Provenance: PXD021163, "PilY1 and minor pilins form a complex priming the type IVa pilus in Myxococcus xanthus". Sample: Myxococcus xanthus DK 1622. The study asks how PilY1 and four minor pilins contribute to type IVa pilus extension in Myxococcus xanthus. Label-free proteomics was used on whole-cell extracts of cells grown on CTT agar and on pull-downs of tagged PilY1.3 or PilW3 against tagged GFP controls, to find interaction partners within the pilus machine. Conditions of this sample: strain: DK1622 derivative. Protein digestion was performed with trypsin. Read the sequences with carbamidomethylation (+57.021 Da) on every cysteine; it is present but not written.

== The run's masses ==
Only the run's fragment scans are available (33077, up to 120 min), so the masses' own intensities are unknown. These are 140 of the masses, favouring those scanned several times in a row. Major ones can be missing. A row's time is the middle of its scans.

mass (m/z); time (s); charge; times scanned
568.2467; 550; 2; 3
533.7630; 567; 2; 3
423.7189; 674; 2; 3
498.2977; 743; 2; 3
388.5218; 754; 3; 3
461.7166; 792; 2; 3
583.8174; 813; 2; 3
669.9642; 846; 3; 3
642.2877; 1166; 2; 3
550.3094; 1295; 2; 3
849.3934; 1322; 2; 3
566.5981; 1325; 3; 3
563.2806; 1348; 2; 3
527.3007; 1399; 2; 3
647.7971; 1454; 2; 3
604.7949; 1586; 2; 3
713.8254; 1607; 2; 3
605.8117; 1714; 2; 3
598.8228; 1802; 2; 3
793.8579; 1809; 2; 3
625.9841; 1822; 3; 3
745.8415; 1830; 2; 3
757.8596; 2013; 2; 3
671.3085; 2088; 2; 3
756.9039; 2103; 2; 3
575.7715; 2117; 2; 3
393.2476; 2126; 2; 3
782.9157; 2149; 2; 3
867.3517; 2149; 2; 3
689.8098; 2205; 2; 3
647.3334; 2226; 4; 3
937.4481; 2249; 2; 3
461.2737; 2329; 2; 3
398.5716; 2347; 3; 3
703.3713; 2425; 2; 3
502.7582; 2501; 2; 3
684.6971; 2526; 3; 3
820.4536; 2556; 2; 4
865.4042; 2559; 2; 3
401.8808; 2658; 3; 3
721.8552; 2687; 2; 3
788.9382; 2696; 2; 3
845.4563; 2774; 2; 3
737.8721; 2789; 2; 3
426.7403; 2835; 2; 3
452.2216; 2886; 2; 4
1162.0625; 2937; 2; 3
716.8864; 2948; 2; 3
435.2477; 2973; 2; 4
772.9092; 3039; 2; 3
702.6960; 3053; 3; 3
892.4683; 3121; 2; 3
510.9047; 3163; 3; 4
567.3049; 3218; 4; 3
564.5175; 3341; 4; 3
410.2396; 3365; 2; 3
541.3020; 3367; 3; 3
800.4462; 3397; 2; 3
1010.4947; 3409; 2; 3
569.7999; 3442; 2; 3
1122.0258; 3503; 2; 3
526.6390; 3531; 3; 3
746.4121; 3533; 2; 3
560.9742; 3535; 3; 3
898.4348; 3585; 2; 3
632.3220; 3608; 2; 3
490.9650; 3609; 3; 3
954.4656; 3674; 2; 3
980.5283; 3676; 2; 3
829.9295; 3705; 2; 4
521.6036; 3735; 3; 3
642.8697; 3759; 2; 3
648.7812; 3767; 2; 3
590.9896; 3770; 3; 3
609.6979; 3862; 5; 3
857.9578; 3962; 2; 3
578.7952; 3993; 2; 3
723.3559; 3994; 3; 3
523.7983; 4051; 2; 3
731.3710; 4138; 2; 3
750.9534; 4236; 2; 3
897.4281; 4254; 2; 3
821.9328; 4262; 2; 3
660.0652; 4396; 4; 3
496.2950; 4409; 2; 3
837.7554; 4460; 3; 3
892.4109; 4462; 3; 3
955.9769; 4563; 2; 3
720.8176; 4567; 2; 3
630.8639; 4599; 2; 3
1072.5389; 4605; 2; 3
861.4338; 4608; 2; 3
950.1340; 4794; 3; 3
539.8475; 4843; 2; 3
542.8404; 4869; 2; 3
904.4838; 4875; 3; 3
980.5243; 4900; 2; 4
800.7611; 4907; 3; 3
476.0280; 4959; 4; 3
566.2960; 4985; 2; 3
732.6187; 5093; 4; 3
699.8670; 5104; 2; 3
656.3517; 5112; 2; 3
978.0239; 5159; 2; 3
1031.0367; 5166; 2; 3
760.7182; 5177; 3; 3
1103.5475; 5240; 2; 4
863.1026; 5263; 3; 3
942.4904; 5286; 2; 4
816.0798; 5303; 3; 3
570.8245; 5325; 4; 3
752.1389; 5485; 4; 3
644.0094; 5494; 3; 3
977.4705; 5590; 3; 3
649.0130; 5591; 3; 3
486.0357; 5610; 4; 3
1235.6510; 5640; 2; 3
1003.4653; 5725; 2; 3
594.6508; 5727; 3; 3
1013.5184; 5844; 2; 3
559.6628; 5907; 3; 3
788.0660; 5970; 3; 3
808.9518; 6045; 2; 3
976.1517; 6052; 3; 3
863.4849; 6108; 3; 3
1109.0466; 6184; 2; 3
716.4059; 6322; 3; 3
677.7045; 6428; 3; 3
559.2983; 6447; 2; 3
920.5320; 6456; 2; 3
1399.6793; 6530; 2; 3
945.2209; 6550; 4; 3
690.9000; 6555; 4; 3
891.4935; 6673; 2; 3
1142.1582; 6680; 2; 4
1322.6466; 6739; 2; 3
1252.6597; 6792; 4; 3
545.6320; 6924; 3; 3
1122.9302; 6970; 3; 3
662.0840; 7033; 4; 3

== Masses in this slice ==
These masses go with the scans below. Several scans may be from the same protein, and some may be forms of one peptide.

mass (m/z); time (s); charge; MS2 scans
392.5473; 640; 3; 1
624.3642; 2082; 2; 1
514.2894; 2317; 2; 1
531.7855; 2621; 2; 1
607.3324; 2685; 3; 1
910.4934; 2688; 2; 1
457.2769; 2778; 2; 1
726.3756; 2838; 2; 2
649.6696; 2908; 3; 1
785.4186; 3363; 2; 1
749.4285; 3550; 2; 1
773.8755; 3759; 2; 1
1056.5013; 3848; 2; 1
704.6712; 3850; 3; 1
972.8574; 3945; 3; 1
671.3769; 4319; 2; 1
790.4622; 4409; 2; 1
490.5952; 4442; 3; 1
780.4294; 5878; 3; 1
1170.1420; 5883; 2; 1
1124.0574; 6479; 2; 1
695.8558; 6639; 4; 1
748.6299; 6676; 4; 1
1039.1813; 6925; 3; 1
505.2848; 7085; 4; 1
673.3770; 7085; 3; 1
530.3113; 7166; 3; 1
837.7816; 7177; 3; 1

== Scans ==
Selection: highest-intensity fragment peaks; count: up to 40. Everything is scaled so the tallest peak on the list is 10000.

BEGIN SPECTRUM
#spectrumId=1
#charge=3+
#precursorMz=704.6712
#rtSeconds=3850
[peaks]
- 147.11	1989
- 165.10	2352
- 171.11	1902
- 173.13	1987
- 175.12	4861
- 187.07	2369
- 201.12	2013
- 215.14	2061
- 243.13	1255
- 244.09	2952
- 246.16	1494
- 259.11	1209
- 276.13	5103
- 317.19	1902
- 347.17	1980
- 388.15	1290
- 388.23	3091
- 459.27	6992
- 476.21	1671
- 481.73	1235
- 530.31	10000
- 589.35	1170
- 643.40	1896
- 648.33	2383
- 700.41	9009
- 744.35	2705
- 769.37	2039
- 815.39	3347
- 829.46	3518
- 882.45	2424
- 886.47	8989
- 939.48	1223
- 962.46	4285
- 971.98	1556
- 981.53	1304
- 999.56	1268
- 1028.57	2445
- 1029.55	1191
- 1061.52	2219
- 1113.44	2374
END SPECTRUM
Top hit: FQAESYGSQDLGEGLAAAAAR 99%
From: Enoyl-CoA hydratase/isomerase family protein (MXAN_6608, Q1CXZ7)
Peaks accounted for: 175.12 -> y(1); 187.07 -> GE internal; 244.09 -> QD internal; 246.16 -> y(2); 259.11 -> b(2)-NH3; 276.13 -> b(2); 317.19 -> y(3); 347.17 -> b(3); 388.15 -> GSQD internal; 388.23 -> y(4); 459.27 -> y(5); 476.21 -> b(4); 530.31 -> y(6); 643.40 -> y(7); 700.41 -> y(8); 829.46 -> y(9); 886.47 -> y(10); 999.56 -> y(11); 1113.44 -> b(10)
Probable co-eluting peptide: GIPEDKAEVIVFANNFHGR/3 at m/z 705.03, with 171.11 -> b(2); 744.35 -> y(6); 815.39 -> y(7); 939.48 -> b(9); 962.46 -> y(8); 1061.52 -> y(9)

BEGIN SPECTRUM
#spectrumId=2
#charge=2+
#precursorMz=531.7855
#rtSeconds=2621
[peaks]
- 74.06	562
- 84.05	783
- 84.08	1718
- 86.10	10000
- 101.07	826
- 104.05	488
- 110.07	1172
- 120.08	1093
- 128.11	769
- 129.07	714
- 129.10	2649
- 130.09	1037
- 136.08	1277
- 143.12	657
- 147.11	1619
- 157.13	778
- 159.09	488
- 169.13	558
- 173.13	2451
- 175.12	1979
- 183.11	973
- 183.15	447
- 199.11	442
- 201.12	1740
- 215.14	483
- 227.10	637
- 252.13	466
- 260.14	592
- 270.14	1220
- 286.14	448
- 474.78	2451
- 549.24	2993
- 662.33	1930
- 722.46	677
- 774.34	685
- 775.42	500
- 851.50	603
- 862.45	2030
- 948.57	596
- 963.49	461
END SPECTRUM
Top hit: VTSLIGGMER 99%
From: Metallo-beta-lactamase family protein (MXAN_1578, Q1DBZ3)
Peaks accounted for: 74.06 -> Imm-T; 84.05 -> Imm-E-H2O; 86.10 -> Imm-L/I; 104.05 -> Imm-M; 173.13 -> a(2); 175.12 -> y(1); 183.11 -> b(2)-H2O; 201.12 -> b(2); 270.14 -> b(3)-H2O; 549.24 -> y(5); 662.33 -> y(6); 862.45 -> y(8); 963.49 -> y(9)

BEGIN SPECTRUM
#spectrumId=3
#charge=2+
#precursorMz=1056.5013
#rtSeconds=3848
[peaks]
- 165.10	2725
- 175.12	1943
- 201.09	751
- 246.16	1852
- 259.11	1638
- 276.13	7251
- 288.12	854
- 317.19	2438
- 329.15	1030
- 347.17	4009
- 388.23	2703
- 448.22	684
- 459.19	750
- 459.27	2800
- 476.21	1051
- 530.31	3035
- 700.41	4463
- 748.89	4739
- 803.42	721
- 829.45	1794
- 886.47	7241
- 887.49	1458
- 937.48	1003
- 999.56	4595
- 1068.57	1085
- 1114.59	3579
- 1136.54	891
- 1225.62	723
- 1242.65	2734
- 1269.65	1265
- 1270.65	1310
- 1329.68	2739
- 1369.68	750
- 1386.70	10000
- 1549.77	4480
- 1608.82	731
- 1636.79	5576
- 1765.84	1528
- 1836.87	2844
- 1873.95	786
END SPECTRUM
The same neutral mass as scan 1, at another charge and at about the same time. Recurring here: scan 1's y(3), y(4), y(5), y(6), y(8), y(9), y(10) and y(11).
Top hit: FQAESYGSQDLGEGLAAAAAR 99%
From: Enoyl-CoA hydratase/isomerase family protein (MXAN_6608, Q1CXZ7)
Peaks accounted for: 175.12 -> y(1); 201.09 -> AE internal; 246.16 -> y(2); 259.11 -> b(2)-NH3; 276.13 -> b(2); 288.12 -> AES internal; 317.19 -> y(3); 329.15 -> QAE internal; 347.17 -> b(3); 388.23 -> y(4); 448.22 -> a(4); 459.27 -> y(5); 476.21 -> b(4); 530.31 -> y(6); 700.41 -> y(8); 829.45 -> y(9); 886.47 -> y(10); 999.56 -> y(11); 1114.59 -> y(12); 1225.62 -> y(13)-NH3; 1242.65 -> y(13); 1329.68 -> y(14); 1369.68 -> y(15)-NH3; 1386.70 -> y(15); 1549.77 -> y(16); 1636.79 -> y(17); 1765.84 -> y(18); 1836.87 -> y(19)

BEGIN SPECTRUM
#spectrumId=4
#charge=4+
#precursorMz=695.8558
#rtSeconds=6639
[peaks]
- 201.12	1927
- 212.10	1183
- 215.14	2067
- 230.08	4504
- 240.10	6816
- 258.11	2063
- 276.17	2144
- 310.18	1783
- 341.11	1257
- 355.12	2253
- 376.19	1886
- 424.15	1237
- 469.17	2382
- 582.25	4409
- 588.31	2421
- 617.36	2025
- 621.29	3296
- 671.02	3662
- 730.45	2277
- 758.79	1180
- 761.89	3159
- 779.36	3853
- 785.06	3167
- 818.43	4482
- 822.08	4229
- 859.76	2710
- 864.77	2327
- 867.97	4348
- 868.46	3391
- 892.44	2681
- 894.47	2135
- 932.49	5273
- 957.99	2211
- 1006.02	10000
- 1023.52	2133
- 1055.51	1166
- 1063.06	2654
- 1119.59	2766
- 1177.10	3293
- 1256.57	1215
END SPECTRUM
Top hit: GIEQDNLFEVLKEELEEGRELYK 90%
From: Uncharacterized protein (MXAN_3350, Q1D725)
Peaks accounted for: 310.18 -> y(2); 376.19 -> FEV internal; 671.02 -> y(16)+++; 761.89 -> y(12)++; 785.06 -> y(19)+++; 818.43 -> y(13)++; 867.97 -> y(14)++; 894.47 -> y(7); 932.49 -> y(15)++; 1006.02 -> y(16)++; 1023.52 -> y(8); 1119.59 -> y(18)++; 1177.10 -> y(19)++

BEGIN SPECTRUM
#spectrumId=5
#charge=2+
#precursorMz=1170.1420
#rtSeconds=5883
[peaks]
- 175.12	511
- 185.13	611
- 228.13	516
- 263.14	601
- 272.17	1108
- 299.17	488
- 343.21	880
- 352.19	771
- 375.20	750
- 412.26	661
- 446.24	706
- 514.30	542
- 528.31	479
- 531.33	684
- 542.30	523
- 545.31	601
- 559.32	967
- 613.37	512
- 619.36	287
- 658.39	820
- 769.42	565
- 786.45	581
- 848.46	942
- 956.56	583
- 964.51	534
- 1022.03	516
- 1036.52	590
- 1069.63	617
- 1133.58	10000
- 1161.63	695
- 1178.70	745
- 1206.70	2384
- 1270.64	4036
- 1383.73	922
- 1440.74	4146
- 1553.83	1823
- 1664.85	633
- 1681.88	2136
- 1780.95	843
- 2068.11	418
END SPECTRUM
Top hit: LALNFVQLGLHPGMGATYLAPR 99%
From: Enoyl-CoA hydratase/isomerase family protein (MXAN_6608, Q1CXZ7)
Peaks accounted for: 175.12 -> y(1); 185.13 -> b(2); 228.13 -> LN internal; 272.17 -> y(2); 299.17 -> ALN internal; 343.21 -> y(3); 375.20 -> LNF internal; 412.26 -> b(4); 446.24 -> ALNF internal; 531.33 -> a(5); 542.30 -> b(5)-NH3; 559.32 -> b(5); 619.36 -> y(5); 658.39 -> b(6); 769.42 -> b(7)-NH3; 786.45 -> b(7); 848.46 -> y(8); 956.56 -> b(9); 964.51 -> y(18)++; 1036.52 -> y(10); 1069.63 -> b(10); 1133.58 -> y(11); 1161.63 -> precursor-NH3++; 1178.70 -> a(11); 1206.70 -> b(11); 1270.64 -> y(12); 1383.73 -> y(13); 1440.74 -> y(14); 1553.83 -> y(15); 1664.85 -> y(16)-NH3; 1681.88 -> y(16); 1780.95 -> y(17); 2068.11 -> b(20)

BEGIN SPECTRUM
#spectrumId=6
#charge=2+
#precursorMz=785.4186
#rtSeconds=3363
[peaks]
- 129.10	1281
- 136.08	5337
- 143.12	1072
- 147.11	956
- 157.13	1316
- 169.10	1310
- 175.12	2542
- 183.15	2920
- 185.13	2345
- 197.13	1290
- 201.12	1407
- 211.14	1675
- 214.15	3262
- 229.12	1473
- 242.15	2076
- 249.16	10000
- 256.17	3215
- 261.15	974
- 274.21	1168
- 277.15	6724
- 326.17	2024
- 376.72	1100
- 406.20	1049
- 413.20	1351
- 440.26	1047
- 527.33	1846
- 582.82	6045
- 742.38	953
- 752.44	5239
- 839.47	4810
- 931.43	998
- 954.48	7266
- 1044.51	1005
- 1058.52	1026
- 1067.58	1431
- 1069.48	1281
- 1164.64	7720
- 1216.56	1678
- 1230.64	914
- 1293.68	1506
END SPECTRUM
Top hit: YLEPLDSPQGPVVR 99%
From: 8-amino-7-oxononanoate synthase (bioF, Q1DCV8)
Peaks accounted for: 136.08 -> Imm-Y; 175.12 -> y(1); 183.15 -> PL-CO internal; 197.13 -> PV internal; 201.12 -> LD-CO internal; 211.14 -> PL internal; 229.12 -> LD internal; 249.16 -> a(2); 277.15 -> b(2); 326.17 -> PLD internal; 376.72 -> y(7)++; 406.20 -> b(3); 413.20 -> PLDS internal; 527.33 -> y(5); 582.82 -> y(11)++; 752.44 -> y(7); 839.47 -> y(8); 1067.58 -> y(10); 1164.64 -> y(11); 1293.68 -> y(12)

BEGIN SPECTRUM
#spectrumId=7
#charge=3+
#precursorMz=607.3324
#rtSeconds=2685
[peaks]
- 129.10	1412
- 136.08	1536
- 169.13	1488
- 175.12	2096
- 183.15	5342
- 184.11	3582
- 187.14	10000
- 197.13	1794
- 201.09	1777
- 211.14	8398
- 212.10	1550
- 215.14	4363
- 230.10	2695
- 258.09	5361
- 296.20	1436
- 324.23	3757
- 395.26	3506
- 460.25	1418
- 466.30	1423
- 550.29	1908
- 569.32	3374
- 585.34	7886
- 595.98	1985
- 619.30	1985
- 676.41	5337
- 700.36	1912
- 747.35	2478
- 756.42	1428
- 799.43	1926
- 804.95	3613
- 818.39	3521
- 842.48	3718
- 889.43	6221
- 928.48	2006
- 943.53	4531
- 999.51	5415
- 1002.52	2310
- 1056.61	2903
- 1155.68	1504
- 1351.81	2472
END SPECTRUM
Top hit: NPPCPVVLTGSQRPLGK 90%
From: asparaginase (ansA, Q1D1X2)
Peaks accounted for: 129.10 -> y(1)-H2O; 184.11 -> a(2); 212.10 -> b(2); 296.20 -> PVV internal; 569.32 -> y(16)+++; 676.41 -> y(13)++; 747.35 -> b(7)-NH3; 756.42 -> y(14)++; 804.95 -> y(15)++; 842.48 -> y(8); 943.53 -> y(9); 1056.61 -> y(10); 1155.68 -> y(11); 1351.81 -> y(13)
Probable co-eluting peptide: TLAEVDPEIAR/2 at m/z 607.33, with 175.12 -> y(1); 215.14 -> b(2); 585.34 -> y(5); 700.36 -> y(6); 799.43 -> y(7); 928.48 -> y(8); 999.51 -> y(9)

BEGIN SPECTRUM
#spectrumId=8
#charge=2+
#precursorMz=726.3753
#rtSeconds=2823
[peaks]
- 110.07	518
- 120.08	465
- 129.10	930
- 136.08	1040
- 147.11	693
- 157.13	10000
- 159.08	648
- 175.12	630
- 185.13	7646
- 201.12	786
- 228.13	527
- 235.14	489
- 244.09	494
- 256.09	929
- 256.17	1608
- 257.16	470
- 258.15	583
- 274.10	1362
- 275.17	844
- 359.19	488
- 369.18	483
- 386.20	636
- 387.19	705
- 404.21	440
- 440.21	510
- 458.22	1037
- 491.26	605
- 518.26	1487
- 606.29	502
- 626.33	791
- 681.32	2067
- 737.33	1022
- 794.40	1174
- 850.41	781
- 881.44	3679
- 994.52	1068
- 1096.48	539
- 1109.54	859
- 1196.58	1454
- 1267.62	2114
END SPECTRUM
Top hit: AIASDISLYNEQK 99%
From: Uncharacterized protein (MXAN_3350, Q1D725)
Peaks accounted for: 129.10 -> y(1)-H2O; 136.08 -> Imm-Y; 147.11 -> y(1); 157.13 -> a(2); 159.08 -> AS internal; 185.13 -> b(2); 201.12 -> IS internal; 244.09 -> NE internal; 256.09 -> ASD-H2O internal; 256.17 -> b(3); 257.16 -> y(2)-H2O; 258.15 -> y(2)-NH3; 274.10 -> ASD internal; 275.17 -> y(2); 386.20 -> y(3)-H2O; 387.19 -> y(3)-NH3; 404.21 -> y(3); 440.21 -> b(5)-H2O; 458.22 -> b(5); 518.26 -> y(4); 681.32 -> y(5); 794.40 -> y(6); 881.44 -> y(7); 994.52 -> y(8); 1109.54 -> y(9); 1196.58 -> y(10); 1267.62 -> y(11)
Probable co-eluting peptide: INEDMLMDTGSAR/2 at m/z 726.83, with 175.12 -> y(1); 228.13 -> b(2); 491.26 -> y(5); 606.29 -> y(6); 737.33 -> y(7); 850.41 -> y(8); 1096.48 -> y(10)

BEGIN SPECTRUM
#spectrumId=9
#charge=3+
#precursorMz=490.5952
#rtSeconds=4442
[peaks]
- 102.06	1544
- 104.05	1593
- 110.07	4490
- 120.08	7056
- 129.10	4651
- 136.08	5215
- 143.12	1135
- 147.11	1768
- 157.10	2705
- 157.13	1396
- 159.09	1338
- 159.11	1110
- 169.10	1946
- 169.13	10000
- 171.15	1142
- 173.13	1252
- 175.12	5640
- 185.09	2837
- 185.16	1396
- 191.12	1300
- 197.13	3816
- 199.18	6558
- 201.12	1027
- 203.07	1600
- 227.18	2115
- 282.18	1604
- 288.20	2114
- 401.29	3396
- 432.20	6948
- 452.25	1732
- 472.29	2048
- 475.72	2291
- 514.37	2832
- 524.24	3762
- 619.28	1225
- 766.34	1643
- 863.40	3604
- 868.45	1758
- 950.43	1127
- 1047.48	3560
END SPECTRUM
Top hit: LLPVPSPFCHFR 99%
From: Metallo-beta-lactamase family protein (MXAN_1578, Q1DBZ3)
Peaks accounted for: 110.07 -> Imm-H; 120.08 -> Imm-F; 157.10 -> PS-CO internal; 169.13 -> PV-CO internal; 175.12 -> y(1); 185.09 -> PS internal; 197.13 -> PV internal; 199.18 -> a(2); 227.18 -> b(2); 432.20 -> y(6)++; 475.72 -> y(7)++; 524.24 -> y(8)++; 619.28 -> y(4); 766.34 -> y(5); 863.40 -> y(6); 950.43 -> y(7); 1047.48 -> y(8)

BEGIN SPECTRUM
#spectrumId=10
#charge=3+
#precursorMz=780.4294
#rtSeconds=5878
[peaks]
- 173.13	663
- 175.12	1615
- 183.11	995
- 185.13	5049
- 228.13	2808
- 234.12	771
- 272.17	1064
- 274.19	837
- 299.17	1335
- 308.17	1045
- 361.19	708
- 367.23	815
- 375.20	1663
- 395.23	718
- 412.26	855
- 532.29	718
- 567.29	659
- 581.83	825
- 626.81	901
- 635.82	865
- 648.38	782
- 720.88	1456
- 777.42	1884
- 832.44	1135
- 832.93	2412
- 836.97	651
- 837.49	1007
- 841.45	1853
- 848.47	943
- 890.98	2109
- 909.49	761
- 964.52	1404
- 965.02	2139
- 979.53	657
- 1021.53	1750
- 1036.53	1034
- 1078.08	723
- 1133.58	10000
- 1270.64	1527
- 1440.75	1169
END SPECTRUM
The same neutral mass as scan 5, at another charge and at about the same time. Recurring here: that scan's y(1), y(2), y(8), y(10), y(11), y(12), y(14) and y(18)++.
Top hit: LALNFVQLGLHPGMGATYLAPR 99%
From: Enoyl-CoA hydratase/isomerase family protein (MXAN_6608, Q1CXZ7)
Peaks accounted for: 175.12 -> y(1); 185.13 -> b(2); 228.13 -> LN internal; 272.17 -> y(2); 299.17 -> ALN internal; 308.17 -> GLH internal; 361.19 -> NFV internal; 375.20 -> LNF internal; 395.23 -> b(4)-NH3; 412.26 -> b(4); 567.29 -> y(11)++; 626.81 -> y(12)-H2O++; 635.82 -> y(12)++; 720.88 -> y(14)++; 777.42 -> y(15)++; 832.44 -> y(16)-H2O++; 832.93 -> y(16)-NH3++; 841.45 -> y(16)++; 848.47 -> y(8); 890.98 -> y(17)++; 964.52 -> y(18)++; 965.02 -> y(18)++ isotope; 1021.53 -> y(19)++; 1036.53 -> y(10); 1078.08 -> y(20)++; 1133.58 -> y(11); 1270.64 -> y(12); 1440.75 -> y(14)

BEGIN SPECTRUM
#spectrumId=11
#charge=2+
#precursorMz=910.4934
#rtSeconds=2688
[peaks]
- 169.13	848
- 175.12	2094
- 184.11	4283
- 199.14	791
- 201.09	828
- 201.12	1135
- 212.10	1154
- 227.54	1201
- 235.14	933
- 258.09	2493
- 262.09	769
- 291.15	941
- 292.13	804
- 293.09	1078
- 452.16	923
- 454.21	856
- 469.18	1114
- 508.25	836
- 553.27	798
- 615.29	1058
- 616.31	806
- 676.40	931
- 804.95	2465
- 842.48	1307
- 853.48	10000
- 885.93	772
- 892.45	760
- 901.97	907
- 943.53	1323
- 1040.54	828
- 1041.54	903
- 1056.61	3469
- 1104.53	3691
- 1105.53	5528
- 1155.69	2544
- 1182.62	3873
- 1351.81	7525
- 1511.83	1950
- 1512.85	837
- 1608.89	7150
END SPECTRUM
The same neutral mass as scan 7, in a different charge state and at about the same time. The peaks in common include that scan's b(2), y(8), y(9), y(10), y(11), y(13), y(13)++ and y(15)++.
Top hit: NPPCPVVLTGSQRPLGK 99%
From: asparaginase (ansA, Q1D1X2)
Peaks accounted for: 184.11 -> a(2); 199.14 -> VV internal; 212.10 -> b(2); 258.09 -> PC internal; 291.15 -> b(3)-H2O; 292.13 -> b(3)-NH3; 452.16 -> b(4)-NH3; 454.21 -> PCPV internal; 469.18 -> b(4); 676.40 -> y(13)++; 804.95 -> y(15)++; 842.48 -> y(8); 853.48 -> y(16)++; 943.53 -> y(9); 1056.61 -> y(10); 1105.53 -> b(11)-NH3; 1155.69 -> y(11); 1351.81 -> y(13); 1511.83 -> y(14); 1608.89 -> y(15)

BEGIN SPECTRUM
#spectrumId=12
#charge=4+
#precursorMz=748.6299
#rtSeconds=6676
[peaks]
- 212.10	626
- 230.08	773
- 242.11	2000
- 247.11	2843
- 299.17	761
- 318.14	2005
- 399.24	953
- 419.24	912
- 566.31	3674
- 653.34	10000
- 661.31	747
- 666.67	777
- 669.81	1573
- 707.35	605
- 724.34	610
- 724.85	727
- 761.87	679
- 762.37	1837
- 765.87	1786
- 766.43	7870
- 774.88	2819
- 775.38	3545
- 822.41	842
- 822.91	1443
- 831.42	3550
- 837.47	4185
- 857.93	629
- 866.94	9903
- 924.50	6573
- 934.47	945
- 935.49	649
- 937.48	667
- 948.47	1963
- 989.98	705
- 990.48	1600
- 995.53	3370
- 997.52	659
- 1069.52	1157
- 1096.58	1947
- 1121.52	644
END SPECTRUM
Top hit: LPHFDGAVVTHGTDTLAYTASALSFMLR 90%
From: asparaginase (ansA, Q1D1X2)
Peaks accounted for: 419.24 -> y(3); 566.31 -> y(4); 653.34 -> y(5); 724.34 -> b(14)++; 765.87 -> b(15)-H2O++; 766.43 -> y(6); 774.88 -> b(15)++; 775.38 -> b(15)++ isotope; 822.41 -> b(16)-H2O++; 822.91 -> b(16)-H2O++ isotope; 831.42 -> b(16)++; 837.47 -> y(7); 857.93 -> b(17)-H2O++; 866.94 -> b(17)++; 924.50 -> y(8); 948.47 -> b(18)++; 989.98 -> b(19)-H2O++; 990.48 -> b(19)-H2O++ isotope; 995.53 -> y(9); 1096.58 -> y(10)

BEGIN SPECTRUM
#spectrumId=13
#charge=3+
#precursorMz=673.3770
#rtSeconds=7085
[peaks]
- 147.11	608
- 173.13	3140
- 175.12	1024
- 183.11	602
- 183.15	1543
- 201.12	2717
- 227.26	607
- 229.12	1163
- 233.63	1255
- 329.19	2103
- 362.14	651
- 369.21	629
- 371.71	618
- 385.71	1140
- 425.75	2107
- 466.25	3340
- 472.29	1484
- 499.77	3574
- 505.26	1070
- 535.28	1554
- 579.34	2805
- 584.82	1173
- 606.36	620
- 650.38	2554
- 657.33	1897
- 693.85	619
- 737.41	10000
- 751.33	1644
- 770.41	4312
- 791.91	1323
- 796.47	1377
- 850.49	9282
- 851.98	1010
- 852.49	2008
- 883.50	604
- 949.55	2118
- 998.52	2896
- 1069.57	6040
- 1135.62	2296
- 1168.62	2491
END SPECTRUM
Top hit: SDARLNLIDAVLSALHGPR 99%
From: asparaginase (ansA, Q1D1X2)
Peaks accounted for: 173.13 -> LS-CO internal; 175.12 -> y(1); 183.11 -> LS-H2O internal; 201.12 -> LS internal; 229.12 -> ID internal; 233.63 -> y(4)++; 329.19 -> y(3); 369.21 -> y(7)++; 385.71 -> b(7)++; 425.75 -> y(8)++; 466.25 -> y(4); 499.77 -> b(9)++; 535.28 -> b(10)++; 579.34 -> y(5); 584.82 -> b(11)++; 650.38 -> y(6); 657.33 -> b(6); 737.41 -> y(7); 770.41 -> b(7); 850.49 -> y(8); 883.50 -> b(8); 949.55 -> y(9); 998.52 -> b(9); 1069.57 -> b(10); 1135.62 -> y(11); 1168.62 -> b(11)

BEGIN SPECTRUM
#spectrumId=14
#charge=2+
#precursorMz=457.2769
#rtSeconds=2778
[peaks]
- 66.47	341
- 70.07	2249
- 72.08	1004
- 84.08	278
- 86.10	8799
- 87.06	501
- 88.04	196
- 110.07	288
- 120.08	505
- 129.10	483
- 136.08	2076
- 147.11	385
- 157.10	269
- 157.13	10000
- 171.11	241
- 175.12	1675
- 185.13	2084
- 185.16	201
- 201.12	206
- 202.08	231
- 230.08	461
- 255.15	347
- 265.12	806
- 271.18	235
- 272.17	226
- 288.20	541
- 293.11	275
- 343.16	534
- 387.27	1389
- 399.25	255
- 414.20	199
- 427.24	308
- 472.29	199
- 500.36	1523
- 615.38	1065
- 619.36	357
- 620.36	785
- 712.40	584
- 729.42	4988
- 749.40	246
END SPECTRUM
Top hit: AINDIVLR 99%
From: Uncharacterized protein (MXAN_3350, Q1D725)
Peaks accounted for: 72.08 -> Imm-V; 86.10 -> Imm-L/I; 87.06 -> Imm-N; 88.04 -> Imm-D; 157.13 -> a(2); 175.12 -> y(1); 185.13 -> b(2); 230.08 -> ND internal; 271.18 -> a(3); 288.20 -> y(2); 343.16 -> IND internal; 387.27 -> y(3); 414.20 -> b(4); 500.36 -> y(4); 615.38 -> y(5); 712.40 -> y(6)-NH3; 729.42 -> y(6)

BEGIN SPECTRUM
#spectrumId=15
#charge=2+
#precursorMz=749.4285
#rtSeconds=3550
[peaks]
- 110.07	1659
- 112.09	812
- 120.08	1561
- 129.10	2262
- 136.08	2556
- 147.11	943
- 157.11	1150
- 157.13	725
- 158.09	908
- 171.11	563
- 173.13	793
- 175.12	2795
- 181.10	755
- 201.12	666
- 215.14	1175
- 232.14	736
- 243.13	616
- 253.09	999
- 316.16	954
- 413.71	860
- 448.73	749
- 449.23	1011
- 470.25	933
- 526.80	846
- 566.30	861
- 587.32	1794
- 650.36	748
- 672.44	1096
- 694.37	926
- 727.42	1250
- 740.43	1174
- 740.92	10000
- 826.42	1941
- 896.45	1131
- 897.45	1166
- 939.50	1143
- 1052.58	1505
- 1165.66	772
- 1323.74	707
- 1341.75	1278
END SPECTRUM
Top hit: RAGAQAAAELLLTGR 99%
From: Enoyl-CoA hydratase/isomerase family protein (MXAN_6608, Q1CXZ7)
Peaks accounted for: 112.09 -> Imm-R-NH3; 157.11 -> y(1)-H2O; 158.09 -> y(1)-NH3; 175.12 -> y(1); 215.14 -> LT internal; 232.14 -> y(2); 243.13 -> EL internal; 316.16 -> y(3)-NH3; 413.71 -> b(9)++; 470.25 -> b(10)++; 526.80 -> b(11)++; 672.44 -> y(6); 740.43 -> precursor-H2O++; 740.92 -> precursor-NH3++; 826.42 -> b(9); 939.50 -> b(10); 1052.58 -> b(11); 1165.66 -> b(12); 1323.74 -> b(14); 1341.75 -> y(14)

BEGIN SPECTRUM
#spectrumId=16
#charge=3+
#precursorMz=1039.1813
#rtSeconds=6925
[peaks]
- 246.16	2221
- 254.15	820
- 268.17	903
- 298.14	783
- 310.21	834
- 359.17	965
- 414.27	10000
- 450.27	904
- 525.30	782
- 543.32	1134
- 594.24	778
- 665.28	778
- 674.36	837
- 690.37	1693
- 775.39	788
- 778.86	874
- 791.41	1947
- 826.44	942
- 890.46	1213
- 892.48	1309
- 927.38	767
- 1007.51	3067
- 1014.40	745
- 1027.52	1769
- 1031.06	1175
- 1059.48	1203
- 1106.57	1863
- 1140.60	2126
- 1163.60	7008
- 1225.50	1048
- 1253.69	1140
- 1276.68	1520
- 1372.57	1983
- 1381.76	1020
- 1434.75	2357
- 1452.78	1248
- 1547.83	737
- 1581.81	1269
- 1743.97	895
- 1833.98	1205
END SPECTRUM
Top hit: VSEYDAFDSPNFPVLGTLGVDTTFEPGLK 99%
From: asparaginase (ansA, Q1D1X2)
Peaks accounted for: 268.17 -> PGL internal; 298.14 -> b(3)-H2O; 310.21 -> PVL internal; 359.17 -> PNF internal; 414.27 -> y(4); 525.30 -> y(5)-H2O; 543.32 -> y(5); 594.24 -> b(5); 665.28 -> b(6); 690.37 -> y(6); 892.48 -> y(8); 927.38 -> b(8); 1007.51 -> y(9); 1014.40 -> b(9); 1106.57 -> y(10); 1163.60 -> y(11); 1225.50 -> b(11); 1276.68 -> y(12); 1372.57 -> b(12); 1434.75 -> y(14); 1547.83 -> y(15); 1743.97 -> y(17)
Probable co-eluting peptide: SPVTLEAQIIHSLESLDAR/2 at m/z 1040.06, with 246.16 -> y(2); 826.44 -> b(8); 890.46 -> y(8); 1027.52 -> y(9); 1140.60 -> y(10); 1253.69 -> y(11); 1452.78 -> y(13); 1581.81 -> y(14)

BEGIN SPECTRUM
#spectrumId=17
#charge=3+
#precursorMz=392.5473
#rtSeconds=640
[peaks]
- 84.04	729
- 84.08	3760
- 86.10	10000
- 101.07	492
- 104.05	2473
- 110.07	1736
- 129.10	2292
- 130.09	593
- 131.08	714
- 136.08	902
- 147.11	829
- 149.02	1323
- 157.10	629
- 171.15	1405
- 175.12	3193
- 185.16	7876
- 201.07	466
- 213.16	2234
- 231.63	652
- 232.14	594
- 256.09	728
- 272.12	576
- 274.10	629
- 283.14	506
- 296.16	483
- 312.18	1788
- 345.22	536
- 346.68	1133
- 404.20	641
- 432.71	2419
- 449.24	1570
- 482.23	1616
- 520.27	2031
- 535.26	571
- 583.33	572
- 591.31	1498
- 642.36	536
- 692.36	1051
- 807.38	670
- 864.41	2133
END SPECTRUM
Top hit: LVVGDTAAHHR 99%
From: 8-amino-7-oxononanoate synthase (bioF, Q1DCV8)
Peaks accounted for: 86.10 -> Imm-L/I; 110.07 -> Imm-H; 129.10 -> VG-CO internal; 157.10 -> VG internal; 175.12 -> y(1); 185.16 -> a(2); 213.16 -> b(2); 256.09 -> GDT-H2O internal; 272.12 -> VGD internal; 274.10 -> GDT internal; 296.16 -> y(5)++; 312.18 -> y(2); 346.68 -> y(6)++; 404.20 -> y(7)++; 432.71 -> y(8)++; 449.24 -> y(3); 520.27 -> y(4); 591.31 -> y(5); 692.36 -> y(6); 807.38 -> y(7); 864.41 -> y(8)

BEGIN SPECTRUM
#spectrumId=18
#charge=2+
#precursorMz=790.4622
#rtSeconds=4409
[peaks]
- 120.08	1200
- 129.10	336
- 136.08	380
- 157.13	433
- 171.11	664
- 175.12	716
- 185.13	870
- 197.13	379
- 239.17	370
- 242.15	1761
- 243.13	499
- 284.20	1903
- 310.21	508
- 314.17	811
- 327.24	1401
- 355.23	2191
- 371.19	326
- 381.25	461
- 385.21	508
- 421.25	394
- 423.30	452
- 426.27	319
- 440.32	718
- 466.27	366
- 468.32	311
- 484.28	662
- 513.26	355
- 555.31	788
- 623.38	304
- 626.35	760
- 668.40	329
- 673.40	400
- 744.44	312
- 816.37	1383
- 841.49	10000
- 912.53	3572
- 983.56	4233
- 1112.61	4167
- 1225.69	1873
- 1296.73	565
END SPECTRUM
Top hit: LGLALEAAPAGQVLTR 99%
From: Enoyl-CoA hydratase/isomerase family protein (MXAN_6608, Q1CXZ7)
Peaks accounted for: 157.13 -> LA-CO internal; 171.11 -> b(2); 175.12 -> y(1); 185.13 -> LA internal; 242.15 -> GLA internal; 243.13 -> LE internal; 284.20 -> b(3); 314.17 -> ALE internal; 327.24 -> a(4); 355.23 -> b(4); 385.21 -> ALEA internal; 421.25 -> y(8)++; 440.32 -> a(5); 468.32 -> b(5); 668.40 -> b(7); 673.40 -> y(6); 744.44 -> y(7); 841.49 -> y(8); 912.53 -> y(9); 983.56 -> y(10); 1112.61 -> y(11); 1225.69 -> y(12); 1296.73 -> y(13)

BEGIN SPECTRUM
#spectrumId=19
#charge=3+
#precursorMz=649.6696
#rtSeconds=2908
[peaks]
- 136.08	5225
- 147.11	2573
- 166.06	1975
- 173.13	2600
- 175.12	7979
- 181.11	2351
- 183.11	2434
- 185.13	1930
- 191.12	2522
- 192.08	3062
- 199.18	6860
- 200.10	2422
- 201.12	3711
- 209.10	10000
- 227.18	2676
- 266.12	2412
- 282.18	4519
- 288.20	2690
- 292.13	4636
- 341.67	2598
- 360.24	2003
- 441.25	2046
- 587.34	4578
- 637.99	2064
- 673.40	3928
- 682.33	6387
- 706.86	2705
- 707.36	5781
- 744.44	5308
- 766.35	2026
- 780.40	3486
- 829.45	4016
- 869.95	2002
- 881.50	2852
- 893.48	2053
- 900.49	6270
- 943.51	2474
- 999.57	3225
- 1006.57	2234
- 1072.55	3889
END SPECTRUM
Top hit: AHGAALMVDEAHATGVLGAR 90%
From: 8-amino-7-oxononanoate synthase (bioF, Q1DCV8)
Peaks accounted for: 175.12 -> y(1); 181.11 -> a(2); 200.10 -> GAA internal; 209.10 -> b(2); 266.12 -> b(3); 441.25 -> y(9)++; 673.40 -> y(7); 744.44 -> y(8); 869.95 -> y(18)++; 881.50 -> y(9)

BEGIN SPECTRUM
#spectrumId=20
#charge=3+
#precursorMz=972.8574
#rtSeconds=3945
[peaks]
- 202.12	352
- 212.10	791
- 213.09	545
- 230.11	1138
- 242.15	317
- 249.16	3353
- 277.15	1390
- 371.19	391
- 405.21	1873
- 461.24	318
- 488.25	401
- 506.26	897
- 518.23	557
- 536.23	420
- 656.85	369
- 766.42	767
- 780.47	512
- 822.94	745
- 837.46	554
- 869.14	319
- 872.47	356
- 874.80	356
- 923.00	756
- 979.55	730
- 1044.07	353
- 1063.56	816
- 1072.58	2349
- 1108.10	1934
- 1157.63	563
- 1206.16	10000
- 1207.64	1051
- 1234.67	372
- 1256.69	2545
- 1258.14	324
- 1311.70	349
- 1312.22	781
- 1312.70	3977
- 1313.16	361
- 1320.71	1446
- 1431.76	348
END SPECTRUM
Top hit: YIQTPVAGELTVGRPTVAPEAPAGPPATR 99%
From: asparaginase (ansA, Q1D1X2)
Peaks accounted for: 202.12 -> QT-CO internal; 212.10 -> QT-H2O internal; 230.11 -> QT internal; 242.15 -> IQ internal; 249.16 -> a(2); 277.15 -> b(2); 371.19 -> AGEL internal; 405.21 -> b(3); 488.25 -> b(4)-H2O; 506.26 -> b(4); 766.42 -> y(8); 822.94 -> y(17)++; 837.46 -> y(9); 872.47 -> y(18)++; 923.00 -> y(19)++; 979.55 -> y(20)++; 1044.07 -> y(21)++; 1063.56 -> y(11); 1072.58 -> b(10); 1108.10 -> y(23)++; 1157.63 -> y(24)++; 1206.16 -> y(25)++; 1256.69 -> y(26)++; 1311.70 -> b(13)-H2O; 1320.71 -> y(27)++; 1431.76 -> y(15)

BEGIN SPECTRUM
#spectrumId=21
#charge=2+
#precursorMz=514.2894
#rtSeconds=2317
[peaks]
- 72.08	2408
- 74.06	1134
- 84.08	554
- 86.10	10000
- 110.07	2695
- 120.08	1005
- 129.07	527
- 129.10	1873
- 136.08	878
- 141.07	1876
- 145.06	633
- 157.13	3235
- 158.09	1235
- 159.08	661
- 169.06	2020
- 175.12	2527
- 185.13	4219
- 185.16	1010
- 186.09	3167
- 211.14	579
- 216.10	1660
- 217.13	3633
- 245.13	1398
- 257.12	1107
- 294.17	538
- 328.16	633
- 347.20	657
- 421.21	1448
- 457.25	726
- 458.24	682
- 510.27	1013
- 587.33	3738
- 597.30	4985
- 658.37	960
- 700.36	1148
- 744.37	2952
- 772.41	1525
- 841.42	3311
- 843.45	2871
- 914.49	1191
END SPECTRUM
Top hit: IAANAPLAMR 99%
From: Enoyl-CoA hydratase/isomerase family protein (MXAN_6608, Q1CXZ7)
Peaks accounted for: 86.10 -> Imm-L/I; 157.13 -> a(2); 158.09 -> y(1)-NH3; 175.12 -> y(1); 185.13 -> b(2); 211.14 -> PL internal; 257.12 -> AAN internal; 294.17 -> y(5)++; 328.16 -> AANA internal; 587.33 -> y(5); 658.37 -> y(6); 772.41 -> y(7); 843.45 -> y(8); 914.49 -> y(9)
Probable co-eluting peptide: ANPFSYATR/2 at m/z 513.75, with 186.09 -> b(2); 347.20 -> y(3); 510.27 -> y(4); 597.30 -> y(5); 744.37 -> y(6); 841.42 -> y(7)

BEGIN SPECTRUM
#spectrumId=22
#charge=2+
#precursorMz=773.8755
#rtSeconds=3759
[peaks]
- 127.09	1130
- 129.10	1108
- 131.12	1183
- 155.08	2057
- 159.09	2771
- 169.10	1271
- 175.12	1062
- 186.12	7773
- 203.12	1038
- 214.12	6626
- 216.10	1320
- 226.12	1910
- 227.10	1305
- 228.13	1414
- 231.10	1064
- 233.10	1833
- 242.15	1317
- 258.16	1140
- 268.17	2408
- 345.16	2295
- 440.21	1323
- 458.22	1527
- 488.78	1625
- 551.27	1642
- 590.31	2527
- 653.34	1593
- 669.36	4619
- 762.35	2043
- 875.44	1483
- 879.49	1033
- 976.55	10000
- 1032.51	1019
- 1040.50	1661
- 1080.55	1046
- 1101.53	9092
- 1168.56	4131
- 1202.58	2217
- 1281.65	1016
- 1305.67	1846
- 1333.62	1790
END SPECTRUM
Top hit: NVMTPELGDALCAR 90%
From: Enoyl-CoA hydratase/isomerase family protein (MXAN_6608, Q1CXZ7)
Peaks accounted for: 175.12 -> y(1); 186.12 -> a(2); 214.12 -> b(2); 227.10 -> PE internal; 233.10 -> MT internal; 345.16 -> b(3); 551.27 -> y(10)++; 590.31 -> y(5); 762.35 -> y(7); 875.44 -> y(8); 1101.53 -> y(10); 1202.58 -> y(11); 1333.62 -> y(12)
Probable co-eluting peptide: LNTELPPLPPAAEGK/2 at m/z 773.93, with 228.13 -> b(2); 458.22 -> b(4); 669.36 -> y(7); 879.49 -> y(9); 976.55 -> y(10)

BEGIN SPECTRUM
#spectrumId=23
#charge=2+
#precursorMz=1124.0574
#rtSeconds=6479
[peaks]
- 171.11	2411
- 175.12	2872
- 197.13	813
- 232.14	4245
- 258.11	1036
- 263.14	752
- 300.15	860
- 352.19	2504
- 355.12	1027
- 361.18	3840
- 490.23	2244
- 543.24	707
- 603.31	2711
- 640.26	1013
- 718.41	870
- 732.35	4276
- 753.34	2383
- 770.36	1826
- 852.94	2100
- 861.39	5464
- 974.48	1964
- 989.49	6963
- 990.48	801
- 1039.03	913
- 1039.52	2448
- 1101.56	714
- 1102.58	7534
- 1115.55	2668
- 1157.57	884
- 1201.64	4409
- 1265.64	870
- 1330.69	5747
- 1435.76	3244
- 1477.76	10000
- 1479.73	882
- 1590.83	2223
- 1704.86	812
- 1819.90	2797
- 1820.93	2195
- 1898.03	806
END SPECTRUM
Against scan 4, the neutral mass is about 533.29 Da lighter. Moved by the same mass, divided by the ion's charge: scan 4's y(7) to 361.18 (y(3) here), y(8) to 490.23 (y(4) here), y(18)++ to 852.94 (y(14)++ here).
Top hit: GIEQDNLFEVLKEELEEGR 99%
From: Uncharacterized protein (MXAN_3350, Q1D725)
Peaks accounted for: 171.11 -> b(2); 175.12 -> y(1); 232.14 -> y(2); 258.11 -> EQ internal; 300.15 -> b(3); 361.18 -> y(3); 490.23 -> y(4); 543.24 -> b(5); 603.31 -> y(5); 640.26 -> b(6)-NH3; 732.35 -> y(6); 753.34 -> b(7)-NH3; 770.36 -> b(7); 852.94 -> y(14)++; 861.39 -> y(7); 974.48 -> y(16)++; 989.49 -> y(8); 1102.58 -> y(9); 1115.55 -> precursor-NH3++; 1201.64 -> y(10); 1330.69 -> y(11); 1477.76 -> y(12); 1590.83 -> y(13); 1704.86 -> y(14); 1819.90 -> y(15)

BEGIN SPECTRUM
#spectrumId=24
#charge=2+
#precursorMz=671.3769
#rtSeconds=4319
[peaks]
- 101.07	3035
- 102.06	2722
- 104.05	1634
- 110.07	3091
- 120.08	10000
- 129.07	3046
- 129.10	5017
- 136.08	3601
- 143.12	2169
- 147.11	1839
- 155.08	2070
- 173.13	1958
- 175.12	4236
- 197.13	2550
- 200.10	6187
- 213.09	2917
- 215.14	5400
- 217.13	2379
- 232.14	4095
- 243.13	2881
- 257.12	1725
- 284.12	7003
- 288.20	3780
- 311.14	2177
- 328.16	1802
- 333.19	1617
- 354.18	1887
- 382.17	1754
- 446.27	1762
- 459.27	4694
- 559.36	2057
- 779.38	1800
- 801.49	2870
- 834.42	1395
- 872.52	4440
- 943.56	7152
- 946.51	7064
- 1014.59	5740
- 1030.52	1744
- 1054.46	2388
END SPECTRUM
Top hit: AGAQAAAELLLTGR 99%
From: Enoyl-CoA hydratase/isomerase family protein (MXAN_6608, Q1CXZ7)
Peaks accounted for: 101.07 -> a(2); 102.06 -> Imm-E; 129.07 -> b(2); 175.12 -> y(1); 200.10 -> b(3); 232.14 -> y(2); 257.12 -> GAQ internal; 311.14 -> b(4)-NH3; 328.16 -> b(4); 333.19 -> y(3); 382.17 -> b(5)-NH3; 446.27 -> y(4); 559.36 -> y(5); 801.49 -> y(7); 872.52 -> y(8); 943.56 -> y(9); 1014.59 -> y(10)

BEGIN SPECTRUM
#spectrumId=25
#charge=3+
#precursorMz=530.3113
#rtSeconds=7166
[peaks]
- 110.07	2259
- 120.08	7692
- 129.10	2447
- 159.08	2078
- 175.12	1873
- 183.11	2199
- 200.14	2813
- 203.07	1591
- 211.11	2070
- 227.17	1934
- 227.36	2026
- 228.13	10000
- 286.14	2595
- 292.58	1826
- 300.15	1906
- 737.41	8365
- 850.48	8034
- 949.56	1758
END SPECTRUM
Compared with scan 13, this peptide measures about 429.20 Da lighter. Shared peaks include scan 13's y(1), y(7), y(8) and y(9). Moved by the same mass: that scan's b(6) to 228.13 (b(2) here).
Top hit: LNLIDAVLSALHGPR 90%
From: asparaginase (ansA, Q1D1X2)
Peaks accounted for: 110.07 -> Imm-H; 159.08 -> SA internal; 175.12 -> y(1); 200.14 -> a(2); 211.11 -> b(2)-NH3; 227.17 -> LI internal; 228.13 -> b(2); 286.14 -> DAV internal; 300.15 -> IDA internal; 737.41 -> y(7); 850.48 -> y(8); 949.56 -> y(9)

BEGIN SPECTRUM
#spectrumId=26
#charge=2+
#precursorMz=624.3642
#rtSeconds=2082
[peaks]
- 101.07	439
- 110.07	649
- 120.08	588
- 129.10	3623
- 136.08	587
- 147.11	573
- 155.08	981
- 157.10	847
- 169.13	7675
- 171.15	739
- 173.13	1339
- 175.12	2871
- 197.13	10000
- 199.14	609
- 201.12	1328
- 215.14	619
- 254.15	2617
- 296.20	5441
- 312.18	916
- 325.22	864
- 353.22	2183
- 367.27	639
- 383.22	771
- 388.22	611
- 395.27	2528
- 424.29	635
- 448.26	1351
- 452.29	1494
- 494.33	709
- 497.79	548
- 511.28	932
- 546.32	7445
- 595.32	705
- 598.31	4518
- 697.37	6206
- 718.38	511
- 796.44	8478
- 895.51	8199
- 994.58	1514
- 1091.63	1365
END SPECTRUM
Top hit: GVPVVVVSQAHR 99%
From: asparaginase (ansA, Q1D1X2)
Peaks accounted for: 101.07 -> Imm-Q; 110.07 -> Imm-H; 129.10 -> a(2); 157.10 -> b(2); 169.13 -> VP-CO internal; 171.15 -> VV-CO internal; 175.12 -> y(1); 197.13 -> VP internal; 199.14 -> VV internal; 254.15 -> b(3); 296.20 -> VPV internal; 312.18 -> y(2); 325.22 -> a(4); 353.22 -> b(4); 383.22 -> y(3); 395.27 -> VPVV internal; 424.29 -> a(5); 448.26 -> y(8)++; 452.29 -> b(5); 494.33 -> PVVVV internal; 497.79 -> y(9)++; 511.28 -> y(4); 546.32 -> y(10)++; 598.31 -> y(5); 697.37 -> y(6); 796.44 -> y(7); 895.51 -> y(8); 994.58 -> y(9); 1091.63 -> y(10)

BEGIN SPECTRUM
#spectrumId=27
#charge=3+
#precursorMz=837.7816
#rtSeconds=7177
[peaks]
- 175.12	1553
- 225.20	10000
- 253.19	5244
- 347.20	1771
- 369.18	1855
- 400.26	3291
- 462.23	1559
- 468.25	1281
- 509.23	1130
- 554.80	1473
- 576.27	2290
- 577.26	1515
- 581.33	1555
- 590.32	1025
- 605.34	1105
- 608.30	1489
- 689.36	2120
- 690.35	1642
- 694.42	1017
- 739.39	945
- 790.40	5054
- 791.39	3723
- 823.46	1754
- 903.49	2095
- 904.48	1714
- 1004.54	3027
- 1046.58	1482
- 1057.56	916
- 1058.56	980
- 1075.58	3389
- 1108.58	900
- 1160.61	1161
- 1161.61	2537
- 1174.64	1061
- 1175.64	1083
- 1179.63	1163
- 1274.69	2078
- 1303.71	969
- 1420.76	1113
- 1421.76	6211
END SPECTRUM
Top hit: SAPAAEVLLEVEGAVATLTLNDTAR 99%
From: Enoyl-CoA hydratase/isomerase family protein (MXAN_6608, Q1CXZ7)
Peaks accounted for: 175.12 -> y(1); 347.20 -> y(3); 369.18 -> PAAE internal; 462.23 -> y(4); 468.25 -> PAAEV internal; 509.23 -> b(6)-H2O; 576.27 -> y(5); 581.33 -> PAAEVL internal; 608.30 -> b(7)-H2O; 689.36 -> y(6); 739.39 -> b(8); 790.40 -> y(7); 903.49 -> y(8); 1004.54 -> y(9); 1057.56 -> y(20)++; 1058.56 -> y(10)-NH3; 1075.58 -> y(10); 1174.64 -> y(11); 1175.64 -> y(11) isotope

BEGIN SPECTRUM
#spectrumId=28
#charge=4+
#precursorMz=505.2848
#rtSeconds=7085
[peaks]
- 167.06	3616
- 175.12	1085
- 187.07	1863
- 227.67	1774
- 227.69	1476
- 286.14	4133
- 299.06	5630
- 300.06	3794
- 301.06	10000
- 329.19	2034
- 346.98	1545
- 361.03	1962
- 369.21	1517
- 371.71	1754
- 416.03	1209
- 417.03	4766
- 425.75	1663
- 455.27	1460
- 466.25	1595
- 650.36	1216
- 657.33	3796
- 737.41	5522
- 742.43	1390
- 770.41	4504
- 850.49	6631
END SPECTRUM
Same neutral mass as scan 13, at another charge and at about the same time. The peaks in common include scan 13's y(1), y(3), y(4), y(6), y(7), y(7)++, y(8) and y(8)++.
Top hit: SDARLNLIDAVLSALHGPR 90%
From: asparaginase (ansA, Q1D1X2)
Peaks accounted for: 175.12 -> y(1); 286.14 -> DAV internal; 329.19 -> y(3); 369.21 -> y(7)++; 425.75 -> y(8)++; 455.27 -> ARLN internal; 466.25 -> y(4); 650.36 -> y(6); 657.33 -> b(6); 737.41 -> y(7); 770.41 -> b(7); 850.49 -> y(8)

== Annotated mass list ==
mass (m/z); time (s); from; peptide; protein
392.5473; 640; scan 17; LVVGDTAAHHR; bioF
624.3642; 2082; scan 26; GVPVVVVSQAHR; ansA
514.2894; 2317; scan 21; IAANAPLAMR; Enoyl-CoA hydratase/isomerase family protein (Q1CXZ7)
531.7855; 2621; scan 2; VTSLIGGMER; Metallo-beta-lactamase family protein (Q1DBZ3)
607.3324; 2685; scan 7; NPPCPVVLTGSQRPLGK; ansA
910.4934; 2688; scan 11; NPPCPVVLTGSQRPLGK; ansA
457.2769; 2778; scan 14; AINDIVLR; Uncharacterized protein (Q1D725)
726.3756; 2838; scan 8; AIASDISLYNEQK; Uncharacterized protein (Q1D725)
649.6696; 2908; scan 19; AHGAALMVDEAHATGVLGAR; bioF
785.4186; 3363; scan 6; YLEPLDSPQGPVVR; bioF
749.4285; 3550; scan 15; RAGAQAAAELLLTGR; Enoyl-CoA hydratase/isomerase family protein (Q1CXZ7)
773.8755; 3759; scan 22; NVMTPELGDALCAR; Enoyl-CoA hydratase/isomerase family protein (Q1CXZ7)
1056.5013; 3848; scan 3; FQAESYGSQDLGEGLAAAAAR; Enoyl-CoA hydratase/isomerase family protein (Q1CXZ7)
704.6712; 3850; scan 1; FQAESYGSQDLGEGLAAAAAR; Enoyl-CoA hydratase/isomerase family protein (Q1CXZ7)
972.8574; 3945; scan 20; YIQTPVAGELTVGRPTVAPEAPAGPPATR; ansA
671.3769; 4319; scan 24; AGAQAAAELLLTGR; Enoyl-CoA hydratase/isomerase family protein (Q1CXZ7)
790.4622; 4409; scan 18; LGLALEAAPAGQVLTR; Enoyl-CoA hydratase/isomerase family protein (Q1CXZ7)
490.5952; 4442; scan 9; LLPVPSPFCHFR; Metallo-beta-lactamase family protein (Q1DBZ3)
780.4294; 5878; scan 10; LALNFVQLGLHPGMGATYLAPR; Enoyl-CoA hydratase/isomerase family protein (Q1CXZ7)
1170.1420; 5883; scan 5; LALNFVQLGLHPGMGATYLAPR; Enoyl-CoA hydratase/isomerase family protein (Q1CXZ7)
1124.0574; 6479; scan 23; GIEQDNLFEVLKEELEEGR; Uncharacterized protein (Q1D725)
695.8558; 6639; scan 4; GIEQDNLFEVLKEELEEGRELYK; Uncharacterized protein (Q1D725)
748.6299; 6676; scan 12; LPHFDGAVVTHGTDTLAYTASALSFMLR; ansA
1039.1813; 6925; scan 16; VSEYDAFDSPNFPVLGTLGVDTTFEPGLK; ansA
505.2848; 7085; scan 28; SDARLNLIDAVLSALHGPR; ansA
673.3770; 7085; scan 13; SDARLNLIDAVLSALHGPR; ansA
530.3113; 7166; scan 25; LNLIDAVLSALHGPR; ansA
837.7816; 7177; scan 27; SAPAAEVLLEVEGAVATLTLNDTAR; Enoyl-CoA hydratase/isomerase family protein (Q1CXZ7)

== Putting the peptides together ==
- Scans 1, 3, 5, 10, 15, 18, 21, 22, 24 and 27: 8 peptides of Enoyl-CoA hydratase/isomerase family protein (MXAN_6608, Q1CXZ7). These scans cover residues 2-26, 28-41, 134-170, 180-195, 203-212 and 235-255 of its 263 residues.
- Scans 2 and 9: 2 peptides of Metallo-beta-lactamase family protein (MXAN_1578, Q1DBZ3). These scans cover residues 81-90 and 158-169 of its 385 residues.
- Scans 4, 8, 14 and 23: 4 peptides of Uncharacterized protein (MXAN_3350, Q1D725). These scans cover residues 15-27, 31-53 and 70-77 of its 87 residues.
- Scans 6, 17 and 19: 3 peptides of 8-amino-7-oxononanoate synthase (bioF, Q1DCV8). These scans cover residues 26-39, 82-92 and 200-219 of its 391 residues.
- Scans 7, 11, 12, 13, 16, 20, 25, 26 and 28: 7 peptides of asparaginase (ansA, Q1D1X2). These scans cover residues 74-118, 121-139, 160-188, 258-269 and 320-348 of its 353 residues.